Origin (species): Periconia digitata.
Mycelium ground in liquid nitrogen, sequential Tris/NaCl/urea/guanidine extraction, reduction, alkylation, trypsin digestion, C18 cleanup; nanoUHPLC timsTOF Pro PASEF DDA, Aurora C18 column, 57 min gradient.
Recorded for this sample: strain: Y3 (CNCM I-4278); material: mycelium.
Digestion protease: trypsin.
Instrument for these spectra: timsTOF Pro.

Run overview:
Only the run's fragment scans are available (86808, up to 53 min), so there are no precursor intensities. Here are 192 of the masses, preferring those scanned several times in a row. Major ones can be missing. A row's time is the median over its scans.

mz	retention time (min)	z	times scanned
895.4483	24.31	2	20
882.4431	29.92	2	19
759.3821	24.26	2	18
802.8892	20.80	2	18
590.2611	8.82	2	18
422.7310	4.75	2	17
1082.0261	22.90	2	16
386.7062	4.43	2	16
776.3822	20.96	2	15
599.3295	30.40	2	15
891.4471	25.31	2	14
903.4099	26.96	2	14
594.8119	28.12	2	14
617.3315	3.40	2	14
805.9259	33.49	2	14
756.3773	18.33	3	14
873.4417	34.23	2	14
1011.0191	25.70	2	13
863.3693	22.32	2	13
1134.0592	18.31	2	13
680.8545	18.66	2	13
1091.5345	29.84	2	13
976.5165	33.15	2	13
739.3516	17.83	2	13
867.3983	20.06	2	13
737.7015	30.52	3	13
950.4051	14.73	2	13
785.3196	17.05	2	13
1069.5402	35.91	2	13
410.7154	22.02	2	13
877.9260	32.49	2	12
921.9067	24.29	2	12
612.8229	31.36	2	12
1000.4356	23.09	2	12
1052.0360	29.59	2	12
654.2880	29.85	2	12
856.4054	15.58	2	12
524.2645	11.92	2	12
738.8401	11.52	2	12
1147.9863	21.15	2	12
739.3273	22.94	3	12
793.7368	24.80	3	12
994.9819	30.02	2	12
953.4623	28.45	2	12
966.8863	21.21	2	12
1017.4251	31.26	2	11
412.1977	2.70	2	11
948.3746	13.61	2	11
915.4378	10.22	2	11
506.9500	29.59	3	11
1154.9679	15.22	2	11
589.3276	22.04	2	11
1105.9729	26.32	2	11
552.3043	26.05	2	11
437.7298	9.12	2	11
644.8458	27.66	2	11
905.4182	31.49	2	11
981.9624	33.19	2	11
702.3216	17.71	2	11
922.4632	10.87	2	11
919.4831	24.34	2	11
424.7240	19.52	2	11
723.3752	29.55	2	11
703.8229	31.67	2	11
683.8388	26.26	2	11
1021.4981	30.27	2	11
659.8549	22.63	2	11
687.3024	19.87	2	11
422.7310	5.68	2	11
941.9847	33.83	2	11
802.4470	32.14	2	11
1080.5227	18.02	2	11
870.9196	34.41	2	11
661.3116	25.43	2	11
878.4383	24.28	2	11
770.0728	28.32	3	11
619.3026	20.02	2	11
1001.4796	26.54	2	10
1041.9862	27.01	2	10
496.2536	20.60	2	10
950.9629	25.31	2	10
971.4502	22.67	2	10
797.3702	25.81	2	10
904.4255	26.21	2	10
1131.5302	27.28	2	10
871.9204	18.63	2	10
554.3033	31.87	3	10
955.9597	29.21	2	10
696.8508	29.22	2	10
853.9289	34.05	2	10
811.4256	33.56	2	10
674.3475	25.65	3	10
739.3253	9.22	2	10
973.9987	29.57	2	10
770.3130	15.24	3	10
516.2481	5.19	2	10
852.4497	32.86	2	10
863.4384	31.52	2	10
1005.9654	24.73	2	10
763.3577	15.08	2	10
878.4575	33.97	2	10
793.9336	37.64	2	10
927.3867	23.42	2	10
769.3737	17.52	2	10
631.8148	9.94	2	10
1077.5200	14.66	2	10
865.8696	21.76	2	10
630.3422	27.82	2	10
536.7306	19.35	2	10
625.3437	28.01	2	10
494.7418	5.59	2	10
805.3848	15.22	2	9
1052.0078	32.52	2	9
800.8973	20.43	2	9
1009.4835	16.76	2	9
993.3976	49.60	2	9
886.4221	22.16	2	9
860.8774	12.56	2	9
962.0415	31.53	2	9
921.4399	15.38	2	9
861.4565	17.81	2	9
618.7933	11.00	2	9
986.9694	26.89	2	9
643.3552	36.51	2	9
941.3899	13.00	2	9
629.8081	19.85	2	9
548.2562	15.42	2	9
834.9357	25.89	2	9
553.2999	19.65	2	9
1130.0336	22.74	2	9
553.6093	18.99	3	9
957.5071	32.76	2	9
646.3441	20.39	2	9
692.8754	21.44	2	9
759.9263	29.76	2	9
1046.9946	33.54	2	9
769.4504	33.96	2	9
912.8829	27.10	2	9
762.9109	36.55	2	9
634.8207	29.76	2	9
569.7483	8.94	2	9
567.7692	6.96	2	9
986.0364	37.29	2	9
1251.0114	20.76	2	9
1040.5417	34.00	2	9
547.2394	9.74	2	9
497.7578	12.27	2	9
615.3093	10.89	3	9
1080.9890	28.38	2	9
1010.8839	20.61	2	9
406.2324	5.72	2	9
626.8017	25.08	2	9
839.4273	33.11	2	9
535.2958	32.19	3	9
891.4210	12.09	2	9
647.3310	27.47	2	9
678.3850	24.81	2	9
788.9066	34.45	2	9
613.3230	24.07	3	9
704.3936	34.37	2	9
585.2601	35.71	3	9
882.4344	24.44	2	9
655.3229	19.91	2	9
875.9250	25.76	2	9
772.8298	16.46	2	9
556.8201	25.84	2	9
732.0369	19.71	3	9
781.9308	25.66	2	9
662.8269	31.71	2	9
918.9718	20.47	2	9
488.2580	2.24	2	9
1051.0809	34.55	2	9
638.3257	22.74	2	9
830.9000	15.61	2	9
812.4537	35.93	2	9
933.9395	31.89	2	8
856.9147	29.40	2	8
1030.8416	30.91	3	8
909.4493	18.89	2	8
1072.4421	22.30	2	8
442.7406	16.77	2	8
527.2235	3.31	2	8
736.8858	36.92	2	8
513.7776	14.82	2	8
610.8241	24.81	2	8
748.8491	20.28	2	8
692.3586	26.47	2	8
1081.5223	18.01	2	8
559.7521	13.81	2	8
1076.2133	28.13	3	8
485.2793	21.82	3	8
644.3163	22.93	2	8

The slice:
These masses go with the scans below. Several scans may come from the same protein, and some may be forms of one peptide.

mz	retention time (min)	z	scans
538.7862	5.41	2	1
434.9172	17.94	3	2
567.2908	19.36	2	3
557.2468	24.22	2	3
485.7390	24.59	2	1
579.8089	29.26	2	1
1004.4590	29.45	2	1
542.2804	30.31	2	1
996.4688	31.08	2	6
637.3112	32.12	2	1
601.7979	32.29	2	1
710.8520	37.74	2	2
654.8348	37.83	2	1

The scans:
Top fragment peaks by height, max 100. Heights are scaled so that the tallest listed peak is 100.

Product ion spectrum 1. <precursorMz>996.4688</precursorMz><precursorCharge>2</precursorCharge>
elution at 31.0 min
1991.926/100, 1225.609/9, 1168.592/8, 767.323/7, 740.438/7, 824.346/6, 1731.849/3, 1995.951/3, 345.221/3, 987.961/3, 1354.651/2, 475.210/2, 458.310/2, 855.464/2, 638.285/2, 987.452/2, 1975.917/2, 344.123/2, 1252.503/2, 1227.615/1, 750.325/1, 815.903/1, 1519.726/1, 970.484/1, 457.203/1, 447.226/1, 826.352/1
Ranked matches:
  METLYEGPTDDPNAIGIR (near certain)
Source protein: Elongation factor 2 (PDIGIT_LOCUS278, A0A9W4XJB9)
Ions assigned: y3 345.221, y4 458.310, y7 740.438, y8 855.464, y9 970.484, y11 1168.592, y12 1225.609, y13 1354.651, y15^2 815.903, y16 1731.849, b5 638.285, b6 767.323, b7 824.346, b11 1252.503, b3-18 344.123, prec-18^2 987.452, prec-17^2 987.961, prec 1991.926

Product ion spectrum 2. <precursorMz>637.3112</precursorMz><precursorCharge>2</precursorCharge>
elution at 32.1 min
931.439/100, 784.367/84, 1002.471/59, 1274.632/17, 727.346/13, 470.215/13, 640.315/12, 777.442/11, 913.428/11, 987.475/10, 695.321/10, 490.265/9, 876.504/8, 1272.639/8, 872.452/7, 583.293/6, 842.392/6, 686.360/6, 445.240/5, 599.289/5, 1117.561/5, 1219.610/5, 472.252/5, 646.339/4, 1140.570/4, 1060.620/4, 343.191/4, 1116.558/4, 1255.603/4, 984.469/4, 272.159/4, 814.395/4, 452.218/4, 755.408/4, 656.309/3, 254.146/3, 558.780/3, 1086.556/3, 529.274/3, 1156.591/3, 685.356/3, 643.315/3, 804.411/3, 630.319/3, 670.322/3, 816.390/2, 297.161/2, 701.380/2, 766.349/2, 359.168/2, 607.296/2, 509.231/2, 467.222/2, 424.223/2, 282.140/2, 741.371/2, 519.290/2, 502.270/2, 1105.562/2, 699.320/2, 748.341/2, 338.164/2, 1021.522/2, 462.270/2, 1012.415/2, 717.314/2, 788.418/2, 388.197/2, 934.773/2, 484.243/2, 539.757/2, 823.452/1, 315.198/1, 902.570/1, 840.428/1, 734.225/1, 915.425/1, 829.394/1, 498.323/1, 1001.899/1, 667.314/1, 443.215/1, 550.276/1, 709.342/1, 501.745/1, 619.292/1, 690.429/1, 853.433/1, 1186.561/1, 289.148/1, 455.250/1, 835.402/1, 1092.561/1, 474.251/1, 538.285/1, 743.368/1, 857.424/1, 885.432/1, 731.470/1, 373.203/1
Ranked matches:
  GTIAFGSGLHGWA (near certain)
Source protein: Elongation factor 2 (PDIGIT_LOCUS278, A0A9W4XJB9)
Ions assigned: y4 470.215, y5 583.293, y6 640.315, y7 727.346, y8 784.367, y9 931.439, y10 1002.471, y10^2 501.745, b3 272.159, b4 343.191, b5 490.265, b9 804.411, y7-18 709.342, y8-18 766.349, y9-18 913.428, y10-18 984.469, b3-18 254.146, b5-18 472.252, b6-18 529.274, a4 315.198, a5 462.270

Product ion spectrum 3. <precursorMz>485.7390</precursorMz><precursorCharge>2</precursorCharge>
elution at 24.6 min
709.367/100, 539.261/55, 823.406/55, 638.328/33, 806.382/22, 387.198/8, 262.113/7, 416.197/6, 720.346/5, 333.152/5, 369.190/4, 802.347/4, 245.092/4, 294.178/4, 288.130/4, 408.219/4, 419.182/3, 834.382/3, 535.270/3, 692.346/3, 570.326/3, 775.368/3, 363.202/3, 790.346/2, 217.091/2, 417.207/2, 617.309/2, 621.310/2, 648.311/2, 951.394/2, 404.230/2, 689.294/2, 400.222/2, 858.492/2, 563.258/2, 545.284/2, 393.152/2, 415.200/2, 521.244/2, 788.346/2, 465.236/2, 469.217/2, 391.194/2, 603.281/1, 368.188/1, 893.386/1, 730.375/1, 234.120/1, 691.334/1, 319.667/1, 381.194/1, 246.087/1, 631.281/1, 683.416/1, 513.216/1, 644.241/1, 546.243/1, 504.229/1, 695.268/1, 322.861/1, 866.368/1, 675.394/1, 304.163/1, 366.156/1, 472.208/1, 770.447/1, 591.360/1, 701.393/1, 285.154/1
Ranked matches:
  FNAVMNFK (near certain)
Source protein: Elongation factor 2 (PDIGIT_LOCUS278, A0A9W4XJB9)
Ions assigned: y2 294.178, y3 408.219, y4 539.261, y5 638.328, y5^2 319.667, y6 709.367, y7 823.406, b2 262.113, b3 333.152, b5 563.258, y3-17 391.194, y6-17 692.346, y7-17 806.382, b2-17 245.092, a2 234.120, int(MN) 246.087, int(NAV) 285.154, int(MNF) 393.152

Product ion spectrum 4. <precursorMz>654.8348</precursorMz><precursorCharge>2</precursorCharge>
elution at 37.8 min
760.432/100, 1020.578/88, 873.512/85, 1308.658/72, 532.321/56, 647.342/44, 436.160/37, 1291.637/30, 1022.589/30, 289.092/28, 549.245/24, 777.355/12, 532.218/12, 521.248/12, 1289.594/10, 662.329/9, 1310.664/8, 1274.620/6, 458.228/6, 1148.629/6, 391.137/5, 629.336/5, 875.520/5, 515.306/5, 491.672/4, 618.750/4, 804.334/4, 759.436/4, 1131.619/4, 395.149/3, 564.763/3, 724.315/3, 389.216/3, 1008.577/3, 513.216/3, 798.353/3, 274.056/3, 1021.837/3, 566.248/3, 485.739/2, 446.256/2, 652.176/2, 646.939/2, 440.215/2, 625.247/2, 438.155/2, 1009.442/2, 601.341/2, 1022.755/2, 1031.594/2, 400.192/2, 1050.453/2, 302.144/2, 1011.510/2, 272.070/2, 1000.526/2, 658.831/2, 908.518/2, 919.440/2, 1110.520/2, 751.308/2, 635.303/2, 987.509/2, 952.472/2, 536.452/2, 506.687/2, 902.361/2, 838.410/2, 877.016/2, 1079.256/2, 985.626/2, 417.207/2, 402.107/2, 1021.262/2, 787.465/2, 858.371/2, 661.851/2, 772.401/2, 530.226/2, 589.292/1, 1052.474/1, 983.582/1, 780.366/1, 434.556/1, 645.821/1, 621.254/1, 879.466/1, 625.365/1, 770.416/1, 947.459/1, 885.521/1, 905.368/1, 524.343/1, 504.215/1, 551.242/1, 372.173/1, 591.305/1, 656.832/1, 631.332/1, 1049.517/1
Ranked matches:
  C[+57.0215]QFILDPIFR (near certain)
Source protein: Elongation factor 2 (PDIGIT_LOCUS278, A0A9W4XJB9)
Ions assigned: y4 532.321, y5 647.342, y6 760.432, y7 873.512, y8 1020.578, y9 1148.629, b2 289.092, b3 436.160, b4 549.245, b5 662.329, b6 777.355, y5-18 629.336, y9-17 1131.619, b2-17 272.070, b4-17 532.218, a4 521.248, prec-18^2 645.821, prec 1308.658, int(QFI) 389.216

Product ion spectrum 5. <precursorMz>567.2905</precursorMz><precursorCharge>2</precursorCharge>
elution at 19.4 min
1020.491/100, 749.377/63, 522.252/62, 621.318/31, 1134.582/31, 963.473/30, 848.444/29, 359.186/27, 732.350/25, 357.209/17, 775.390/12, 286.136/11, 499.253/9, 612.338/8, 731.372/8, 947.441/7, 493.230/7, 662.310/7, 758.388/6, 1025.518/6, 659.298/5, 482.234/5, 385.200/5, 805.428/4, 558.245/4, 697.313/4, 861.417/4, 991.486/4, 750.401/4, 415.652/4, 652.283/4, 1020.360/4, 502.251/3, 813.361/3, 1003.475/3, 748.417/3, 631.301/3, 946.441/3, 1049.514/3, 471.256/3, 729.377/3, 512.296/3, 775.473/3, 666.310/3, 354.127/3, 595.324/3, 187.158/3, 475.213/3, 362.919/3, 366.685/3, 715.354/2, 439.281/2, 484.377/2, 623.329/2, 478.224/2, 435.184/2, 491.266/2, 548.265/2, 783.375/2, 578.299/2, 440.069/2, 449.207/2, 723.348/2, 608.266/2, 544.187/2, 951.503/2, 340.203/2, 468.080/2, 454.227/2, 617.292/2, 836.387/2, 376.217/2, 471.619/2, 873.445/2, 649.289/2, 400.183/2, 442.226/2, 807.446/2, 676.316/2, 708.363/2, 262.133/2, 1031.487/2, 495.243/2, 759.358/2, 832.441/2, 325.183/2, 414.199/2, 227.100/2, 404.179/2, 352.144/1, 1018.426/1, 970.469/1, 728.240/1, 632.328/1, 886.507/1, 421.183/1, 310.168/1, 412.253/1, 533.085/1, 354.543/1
Ranked matches:
  LGDVQVYPDK (near certain)
Source protein: Elongation factor 2 (PDIGIT_LOCUS278, A0A9W4XJB9)
Ions assigned: y2 262.133, y3 359.186, y4 522.252, y5 621.318, y6 749.377, y7 848.444, y8 963.473, y8^2 482.234, y9 1020.491, b3 286.136, b4 385.200, b6 612.338, b7 775.390, y6-18 731.372, y6-17 732.350, y6-17^2 366.685, y8-17 946.441, y9-17 1003.475, a4 357.209, int(DVQV) 442.226, int(VYPD) 475.213

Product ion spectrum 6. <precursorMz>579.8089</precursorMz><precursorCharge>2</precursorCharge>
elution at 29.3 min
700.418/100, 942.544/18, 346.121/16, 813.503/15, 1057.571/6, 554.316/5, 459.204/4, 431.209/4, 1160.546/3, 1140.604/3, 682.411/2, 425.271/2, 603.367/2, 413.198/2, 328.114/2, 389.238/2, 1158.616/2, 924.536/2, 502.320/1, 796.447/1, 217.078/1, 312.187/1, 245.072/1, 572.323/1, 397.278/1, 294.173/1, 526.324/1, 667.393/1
Ranked matches:
  TDEIPTLLEK (near certain)
Source protein: Elongation factor 2 (PDIGIT_LOCUS278, A0A9W4XJB9)
Ions assigned: y3 389.238, y4 502.320, y5 603.367, y6 700.418, y7 813.503, y8 942.544, y9 1057.571, b2 217.078, b3 346.121, b4 459.204, y6-18 682.411, y8-18 924.536, b3-18 328.114, a4 431.209, prec 1158.616, int(IPT) 312.187, int(IPTL) 425.271, int(PTLLE) 554.316

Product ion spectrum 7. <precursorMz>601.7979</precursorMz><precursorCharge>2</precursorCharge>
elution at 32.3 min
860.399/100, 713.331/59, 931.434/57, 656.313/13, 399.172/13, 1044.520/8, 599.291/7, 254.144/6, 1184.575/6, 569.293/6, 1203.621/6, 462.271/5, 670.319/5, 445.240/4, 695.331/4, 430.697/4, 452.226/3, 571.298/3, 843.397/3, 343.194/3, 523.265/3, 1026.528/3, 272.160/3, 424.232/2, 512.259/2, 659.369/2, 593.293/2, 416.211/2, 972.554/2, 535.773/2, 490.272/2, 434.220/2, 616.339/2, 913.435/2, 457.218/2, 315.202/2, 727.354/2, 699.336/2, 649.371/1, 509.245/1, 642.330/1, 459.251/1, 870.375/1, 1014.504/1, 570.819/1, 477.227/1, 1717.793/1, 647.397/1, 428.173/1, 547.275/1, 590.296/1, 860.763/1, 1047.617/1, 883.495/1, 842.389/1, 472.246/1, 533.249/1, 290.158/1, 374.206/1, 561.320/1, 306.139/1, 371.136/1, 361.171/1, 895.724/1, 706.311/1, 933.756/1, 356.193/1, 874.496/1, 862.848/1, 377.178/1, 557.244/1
Compared with scan 2, this peptide measures about 71.03 Da lighter. Shared peaks include scan 2's b3, b4 and b5. Shifted by that mass: scan 2's y5 to 512.259 (y4 here), y7 to 656.313 (y6 here), y8 to 713.331 (y7 here), y9 to 860.399 (y8 here), y10 to 931.434 (y9 here).
Ranked matches:
  GTIAFGSGLHGW (near certain)
Source protein: Elongation factor 2 (PDIGIT_LOCUS278, A0A9W4XJB9)
Ions assigned: y3 399.172, y4 512.259, y6 656.313, y7 713.331, y8 860.399, y8^2 430.697, y9 931.434, y10 1044.520, b3 272.160, b4 343.194, b5 490.272, b6 547.275, y7-18 695.331, y8-18 842.389, y9-18 913.435, y9-18^2 457.218, y10-18 1026.528, b3-18 254.144, b5-18 472.246, a4 315.202, a5 462.271, prec-17^2 593.293

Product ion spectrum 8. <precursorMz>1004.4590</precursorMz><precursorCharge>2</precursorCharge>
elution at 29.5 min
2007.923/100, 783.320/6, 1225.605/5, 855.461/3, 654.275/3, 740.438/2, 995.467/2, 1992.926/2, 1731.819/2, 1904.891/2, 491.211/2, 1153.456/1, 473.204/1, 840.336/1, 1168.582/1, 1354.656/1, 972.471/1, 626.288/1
Relative to scan 1, this peptide measures about 15.98 Da heavier. Shared peaks include scan 1's y7, y8, y11, y12, y13 and y16. Moved by the same mass: scan 1's b5 to 654.275, b6 to 783.320, b7 to 840.336.
Ranked matches:
  M[+15.9949]ETLYEGPTDDPNAIGIR (very likely)
Source protein: Elongation factor 2 (PDIGIT_LOCUS278, A0A9W4XJB9)
Ions assigned: y7 740.438, y8 855.461, y11 1168.582, y12 1225.605, y13 1354.656, y16 1731.819, b4 491.211, b5 654.275, b6 783.320, b7 840.336, b10 1153.456, b4-18 473.204, prec-18^2 995.467, prec 2007.923

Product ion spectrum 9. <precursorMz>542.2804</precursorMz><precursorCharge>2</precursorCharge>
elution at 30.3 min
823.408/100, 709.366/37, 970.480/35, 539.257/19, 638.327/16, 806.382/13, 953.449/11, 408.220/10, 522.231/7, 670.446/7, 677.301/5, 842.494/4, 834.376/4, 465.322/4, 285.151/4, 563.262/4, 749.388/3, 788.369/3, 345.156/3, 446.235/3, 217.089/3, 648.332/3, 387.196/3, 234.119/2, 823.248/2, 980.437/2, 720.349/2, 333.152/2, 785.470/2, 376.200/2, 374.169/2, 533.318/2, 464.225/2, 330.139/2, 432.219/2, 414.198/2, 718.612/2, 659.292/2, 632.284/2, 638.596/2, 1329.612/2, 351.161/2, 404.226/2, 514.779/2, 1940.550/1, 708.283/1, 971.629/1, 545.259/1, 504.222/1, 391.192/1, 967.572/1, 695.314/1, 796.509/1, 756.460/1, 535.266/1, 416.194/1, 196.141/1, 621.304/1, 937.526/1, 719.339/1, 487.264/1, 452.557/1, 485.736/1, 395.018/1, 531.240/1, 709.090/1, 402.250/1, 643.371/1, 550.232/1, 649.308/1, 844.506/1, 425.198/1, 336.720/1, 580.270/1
Relative to scan 3, this peptide measures about 113.08 Da heavier. The peaks in common include scan 3's y3, y4, y5, y6 and y7. Moved by the same mass: scan 3's b3 to 446.235 (b4 here).
Ranked matches:
  IFNAVMNFK (near certain)
Source protein: Elongation factor 2 (PDIGIT_LOCUS278, A0A9W4XJB9)
Ions assigned: y3 408.220, y4 539.257, y5 638.327, y6 709.366, y7 823.408, y8 970.480, y8^2 485.736, b4 446.235, y3-17 391.192, y4-17 522.231, y5-17 621.304, y7-17 806.382, y8-17 953.449, int(NAV) 285.151, int(FNA) 333.152, int(VMN) 345.156, int(NAVM) 416.194, int(FNAV) 432.219
Probable second peptide in the scan: QLGDPIISIK (2+), giving y6 670.446, y7 785.470, y8 842.494, b9 937.526

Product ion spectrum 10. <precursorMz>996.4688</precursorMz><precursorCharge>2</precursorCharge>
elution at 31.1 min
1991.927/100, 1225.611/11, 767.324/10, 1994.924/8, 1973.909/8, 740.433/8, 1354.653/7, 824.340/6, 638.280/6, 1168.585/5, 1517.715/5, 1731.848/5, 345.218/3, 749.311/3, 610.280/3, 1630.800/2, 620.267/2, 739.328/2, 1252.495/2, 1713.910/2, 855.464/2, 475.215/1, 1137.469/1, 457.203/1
The same precursor as scan 1 and at about the same time. Shared peaks include that scan's b11, y3, y7, y8, y11, y12, y13 and y16.
Ranked matches:
  METLYEGPTDDPNAIGIR (near certain)
Source protein: Elongation factor 2 (PDIGIT_LOCUS278, A0A9W4XJB9)
Ions assigned: y3 345.218, y7 740.433, y8 855.464, y11 1168.585, y12 1225.611, y13 1354.653, y14 1517.715, y15 1630.800, y16 1731.848, b4 475.215, b5 638.280, b6 767.324, b7 824.340, b10 1137.469, b11 1252.495, b4-18 457.203, b5-18 620.267, b6-18 749.311, a6 739.328, prec 1991.927

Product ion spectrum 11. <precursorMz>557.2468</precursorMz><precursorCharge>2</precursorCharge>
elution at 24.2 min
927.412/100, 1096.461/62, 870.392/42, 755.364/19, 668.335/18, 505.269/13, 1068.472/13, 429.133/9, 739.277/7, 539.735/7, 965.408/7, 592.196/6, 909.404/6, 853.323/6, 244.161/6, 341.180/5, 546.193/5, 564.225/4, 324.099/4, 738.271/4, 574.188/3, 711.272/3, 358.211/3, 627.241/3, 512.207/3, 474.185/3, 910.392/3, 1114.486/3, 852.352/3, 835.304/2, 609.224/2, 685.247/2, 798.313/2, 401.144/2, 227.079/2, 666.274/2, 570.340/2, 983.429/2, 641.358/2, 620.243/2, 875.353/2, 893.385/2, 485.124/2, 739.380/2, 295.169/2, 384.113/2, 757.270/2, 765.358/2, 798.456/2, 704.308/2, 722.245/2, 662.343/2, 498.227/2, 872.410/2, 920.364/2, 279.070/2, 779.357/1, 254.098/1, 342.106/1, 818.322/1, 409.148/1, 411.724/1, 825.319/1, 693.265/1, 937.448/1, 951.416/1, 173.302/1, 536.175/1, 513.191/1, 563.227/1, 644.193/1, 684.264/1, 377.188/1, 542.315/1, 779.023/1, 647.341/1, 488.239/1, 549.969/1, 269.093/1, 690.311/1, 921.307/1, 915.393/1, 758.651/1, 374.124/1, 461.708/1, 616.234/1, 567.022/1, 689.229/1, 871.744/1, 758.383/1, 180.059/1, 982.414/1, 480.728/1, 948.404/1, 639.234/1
Ranked matches:
  WGDSYFNPK (near certain)
Source protein: Elongation factor 2 (PDIGIT_LOCUS278, A0A9W4XJB9)
Ions assigned: y2 244.161, y4 505.269, y5 668.335, y6 755.364, y7 870.392, y8 927.412, b5 609.224, y3-17 341.180, y4-17 488.239, y8-18 909.404, y8-17 910.392, int(SYFN) 512.207, int(DSYF) 513.191

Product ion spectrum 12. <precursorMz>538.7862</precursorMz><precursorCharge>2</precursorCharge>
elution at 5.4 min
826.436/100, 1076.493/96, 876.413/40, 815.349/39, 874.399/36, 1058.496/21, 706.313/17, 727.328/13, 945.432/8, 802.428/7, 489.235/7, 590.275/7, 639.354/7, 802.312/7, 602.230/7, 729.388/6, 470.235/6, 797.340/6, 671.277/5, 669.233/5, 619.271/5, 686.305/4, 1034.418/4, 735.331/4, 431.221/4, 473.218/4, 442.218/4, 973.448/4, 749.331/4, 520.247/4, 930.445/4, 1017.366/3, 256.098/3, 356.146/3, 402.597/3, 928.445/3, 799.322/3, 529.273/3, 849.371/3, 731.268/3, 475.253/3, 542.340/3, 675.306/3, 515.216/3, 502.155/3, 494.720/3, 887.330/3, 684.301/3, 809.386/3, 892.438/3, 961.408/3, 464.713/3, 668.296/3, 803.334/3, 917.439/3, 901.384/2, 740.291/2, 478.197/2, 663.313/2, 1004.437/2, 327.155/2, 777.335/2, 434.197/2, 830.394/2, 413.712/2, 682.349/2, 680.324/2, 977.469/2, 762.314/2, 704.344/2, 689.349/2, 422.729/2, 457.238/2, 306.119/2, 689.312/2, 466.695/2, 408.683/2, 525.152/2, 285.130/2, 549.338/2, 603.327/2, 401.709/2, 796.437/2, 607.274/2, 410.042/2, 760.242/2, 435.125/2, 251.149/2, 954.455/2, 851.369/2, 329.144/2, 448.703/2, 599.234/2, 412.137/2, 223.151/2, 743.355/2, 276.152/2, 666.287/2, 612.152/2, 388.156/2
Ranked matches: none found

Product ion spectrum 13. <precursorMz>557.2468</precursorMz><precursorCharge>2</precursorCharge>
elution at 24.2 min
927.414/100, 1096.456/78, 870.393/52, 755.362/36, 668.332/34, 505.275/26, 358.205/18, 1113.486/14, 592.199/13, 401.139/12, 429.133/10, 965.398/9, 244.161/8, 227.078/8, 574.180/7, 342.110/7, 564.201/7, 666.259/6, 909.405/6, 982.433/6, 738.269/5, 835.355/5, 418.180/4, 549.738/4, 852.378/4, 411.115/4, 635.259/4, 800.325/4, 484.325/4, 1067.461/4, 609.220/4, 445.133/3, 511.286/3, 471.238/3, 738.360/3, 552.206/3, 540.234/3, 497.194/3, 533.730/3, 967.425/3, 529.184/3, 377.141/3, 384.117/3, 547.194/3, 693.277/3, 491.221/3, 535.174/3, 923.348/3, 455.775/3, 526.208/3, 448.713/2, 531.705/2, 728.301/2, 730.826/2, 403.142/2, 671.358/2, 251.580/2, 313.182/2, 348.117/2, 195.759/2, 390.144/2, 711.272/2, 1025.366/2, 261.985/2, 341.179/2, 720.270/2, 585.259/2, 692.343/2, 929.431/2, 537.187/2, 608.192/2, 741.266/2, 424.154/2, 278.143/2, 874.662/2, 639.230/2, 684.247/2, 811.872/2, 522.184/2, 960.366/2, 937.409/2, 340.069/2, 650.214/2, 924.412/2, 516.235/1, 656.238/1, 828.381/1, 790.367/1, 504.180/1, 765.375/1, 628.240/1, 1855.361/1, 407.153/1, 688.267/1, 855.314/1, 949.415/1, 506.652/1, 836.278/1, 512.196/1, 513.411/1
The same precursor as scan 11 and at about the same time. Recurring here: scan 11's b5, y2, y4, y5, y6, y7 and y8.
Ranked matches:
  WGDSYFNPK (near certain)
Source protein: Elongation factor 2 (PDIGIT_LOCUS278, A0A9W4XJB9)
Ions assigned: y2 244.161, y3 358.205, y4 505.275, y5 668.332, y6 755.362, y7 870.393, y8 927.414, b5 609.220, y3-17 341.179, y7-18 852.378, y8-18 909.405, b6-18 738.269, prec 1113.486

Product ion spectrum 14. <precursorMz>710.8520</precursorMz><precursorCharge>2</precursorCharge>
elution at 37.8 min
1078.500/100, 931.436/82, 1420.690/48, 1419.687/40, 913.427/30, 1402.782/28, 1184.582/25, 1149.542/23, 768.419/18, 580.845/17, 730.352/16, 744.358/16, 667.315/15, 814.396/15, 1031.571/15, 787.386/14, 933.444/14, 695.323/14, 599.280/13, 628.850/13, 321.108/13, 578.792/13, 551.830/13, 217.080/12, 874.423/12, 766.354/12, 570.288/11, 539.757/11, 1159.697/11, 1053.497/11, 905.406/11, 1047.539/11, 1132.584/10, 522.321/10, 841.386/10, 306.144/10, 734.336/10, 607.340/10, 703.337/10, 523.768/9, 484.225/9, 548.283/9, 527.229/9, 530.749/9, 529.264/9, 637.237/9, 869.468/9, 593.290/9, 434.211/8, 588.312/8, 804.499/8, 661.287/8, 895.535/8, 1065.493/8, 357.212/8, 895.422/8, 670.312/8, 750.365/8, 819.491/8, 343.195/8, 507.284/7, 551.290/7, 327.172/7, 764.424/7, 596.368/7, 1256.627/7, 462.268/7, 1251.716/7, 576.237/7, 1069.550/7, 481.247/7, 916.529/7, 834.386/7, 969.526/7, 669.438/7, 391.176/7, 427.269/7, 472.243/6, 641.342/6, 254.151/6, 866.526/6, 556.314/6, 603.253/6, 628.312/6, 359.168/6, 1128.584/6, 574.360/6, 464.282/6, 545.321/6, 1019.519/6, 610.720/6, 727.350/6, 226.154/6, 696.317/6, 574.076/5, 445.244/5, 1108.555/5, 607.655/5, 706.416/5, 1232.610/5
Relative to scan 2, the neutral mass is about 147.08 Da heavier. The peaks in common include scan 2's b4. Moved by the same mass: scan 2's y6 to 787.386 (y7 here), y7 to 874.423 (y8 here), y8 to 931.436 (y9 here), y9 to 1078.500 (y10 here), y10 to 1149.542 (y11 here).
Ranked matches:
  GTIAFGSGLHGWAF (near certain)
Source protein: Elongation factor 2 (PDIGIT_LOCUS278, A0A9W4XJB9)
Ions assigned: y7 787.386, y8 874.423, y9 931.436, y10 1078.500, y10^2 539.757, y11 1149.542, b4 343.195, b12 1184.582, b13^2 628.312, y9-18 913.427, y10-18^2 530.749, b3-18 254.151, prec 1420.690

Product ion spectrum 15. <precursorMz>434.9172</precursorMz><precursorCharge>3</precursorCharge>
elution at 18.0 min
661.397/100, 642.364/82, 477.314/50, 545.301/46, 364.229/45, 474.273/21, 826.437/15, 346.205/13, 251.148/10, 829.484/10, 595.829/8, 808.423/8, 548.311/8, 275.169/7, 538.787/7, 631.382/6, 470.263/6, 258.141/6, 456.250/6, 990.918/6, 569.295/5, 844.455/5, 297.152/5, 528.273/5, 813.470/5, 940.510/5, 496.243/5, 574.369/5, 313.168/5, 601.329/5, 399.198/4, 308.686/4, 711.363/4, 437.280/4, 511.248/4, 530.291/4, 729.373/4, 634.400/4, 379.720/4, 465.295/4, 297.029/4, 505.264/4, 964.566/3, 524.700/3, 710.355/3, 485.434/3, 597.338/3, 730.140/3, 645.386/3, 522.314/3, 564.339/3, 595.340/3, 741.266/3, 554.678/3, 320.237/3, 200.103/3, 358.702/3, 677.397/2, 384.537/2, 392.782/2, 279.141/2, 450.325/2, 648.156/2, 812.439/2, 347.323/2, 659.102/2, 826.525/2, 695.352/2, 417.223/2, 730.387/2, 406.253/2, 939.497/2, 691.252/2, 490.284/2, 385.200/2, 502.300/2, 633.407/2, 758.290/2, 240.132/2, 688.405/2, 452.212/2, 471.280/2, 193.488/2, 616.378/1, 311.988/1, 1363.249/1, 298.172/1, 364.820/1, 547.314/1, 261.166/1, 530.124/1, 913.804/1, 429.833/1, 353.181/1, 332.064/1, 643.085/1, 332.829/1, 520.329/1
Ranked matches:
  ILHLPSPAQAQK (near certain)
Source protein: Elongation factor 2 (PDIGIT_LOCUS278, A0A9W4XJB9)
Ions assigned: y2 275.169, y3 346.205, y5 545.301, y7 729.373, y8 826.437, y9^2 470.263, y10^2 538.787, y11^2 595.340, b3 364.229, b4 477.314, b5 574.369, b6 661.397, b8 829.484, y2-17 258.141, y4-18 456.250, y5-17 528.273, y6-17^2 313.168, y7-18 711.363, y8-18 808.423, b9-17 940.510, a6 633.407, int(AQ) 200.103, int(LH) 251.148, int(PAQ) 297.152, int(LPS) 298.172, int(PSPA) 353.181, int(AQAQ) 399.198

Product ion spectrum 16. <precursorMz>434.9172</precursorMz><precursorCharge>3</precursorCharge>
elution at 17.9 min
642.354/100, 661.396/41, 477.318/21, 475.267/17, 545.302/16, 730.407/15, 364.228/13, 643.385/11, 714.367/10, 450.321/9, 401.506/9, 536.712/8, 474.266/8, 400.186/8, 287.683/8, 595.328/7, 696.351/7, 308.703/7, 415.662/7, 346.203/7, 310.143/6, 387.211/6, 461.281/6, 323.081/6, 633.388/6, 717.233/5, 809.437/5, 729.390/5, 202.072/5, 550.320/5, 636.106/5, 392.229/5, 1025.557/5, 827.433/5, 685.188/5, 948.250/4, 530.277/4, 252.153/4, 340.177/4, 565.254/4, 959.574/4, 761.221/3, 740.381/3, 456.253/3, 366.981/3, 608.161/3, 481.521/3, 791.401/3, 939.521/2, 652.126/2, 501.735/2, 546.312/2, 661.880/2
Same precursor as scan 15 and at about the same time. Recurring here: scan 15's b3, b4, b6, y3, y5, y7 and y11^2.
Ranked matches:
  ILHLPSPAQAQK (near certain)
Source protein: Elongation factor 2 (PDIGIT_LOCUS278, A0A9W4XJB9)
Ions assigned: y3 346.203, y4 474.266, y5 545.302, y6 642.354, y7 729.390, y9 939.521, y11^2 595.328, b3 364.228, b4 477.318, b6 661.396, y4-18 456.253, y10-17^2 530.277, b6-18 643.385

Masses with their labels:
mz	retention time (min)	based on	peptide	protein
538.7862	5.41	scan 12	unassigned	-
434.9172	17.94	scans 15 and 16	ILHLPSPAQAQK	Elongation factor 2 (A0A9W4XJB9)
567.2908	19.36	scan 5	LGDVQVYPDK	Elongation factor 2 (A0A9W4XJB9)
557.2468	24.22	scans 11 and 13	WGDSYFNPK	Elongation factor 2 (A0A9W4XJB9)
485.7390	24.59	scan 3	FNAVMNFK	Elongation factor 2 (A0A9W4XJB9)
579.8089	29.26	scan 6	TDEIPTLLEK	Elongation factor 2 (A0A9W4XJB9)
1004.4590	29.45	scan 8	M[+15.9949]ETLYEGPTDDPNAIGIR	Elongation factor 2 (A0A9W4XJB9)
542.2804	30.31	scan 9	IFNAVMNFK	Elongation factor 2 (A0A9W4XJB9)
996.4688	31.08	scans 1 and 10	METLYEGPTDDPNAIGIR	Elongation factor 2 (A0A9W4XJB9)
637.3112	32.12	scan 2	GTIAFGSGLHGWA	Elongation factor 2 (A0A9W4XJB9)
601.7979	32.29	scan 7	GTIAFGSGLHGW	Elongation factor 2 (A0A9W4XJB9)
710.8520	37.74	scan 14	GTIAFGSGLHGWAF	Elongation factor 2 (A0A9W4XJB9)
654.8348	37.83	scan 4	C[+57.0215]QFILDPIFR	Elongation factor 2 (A0A9W4XJB9)

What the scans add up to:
- Scans 1, 2, 3, 4, 5, 6, 7, 8, 9, 10, 11, 13, 14, 15 and 16: 11 peptides of Elongation factor 2 (PDIGIT_LOCUS278, A0A9W4XJB9). These scans cover residues 198-221, 246-254, 274-302, 339-350 and 353-370 of its 843 residues.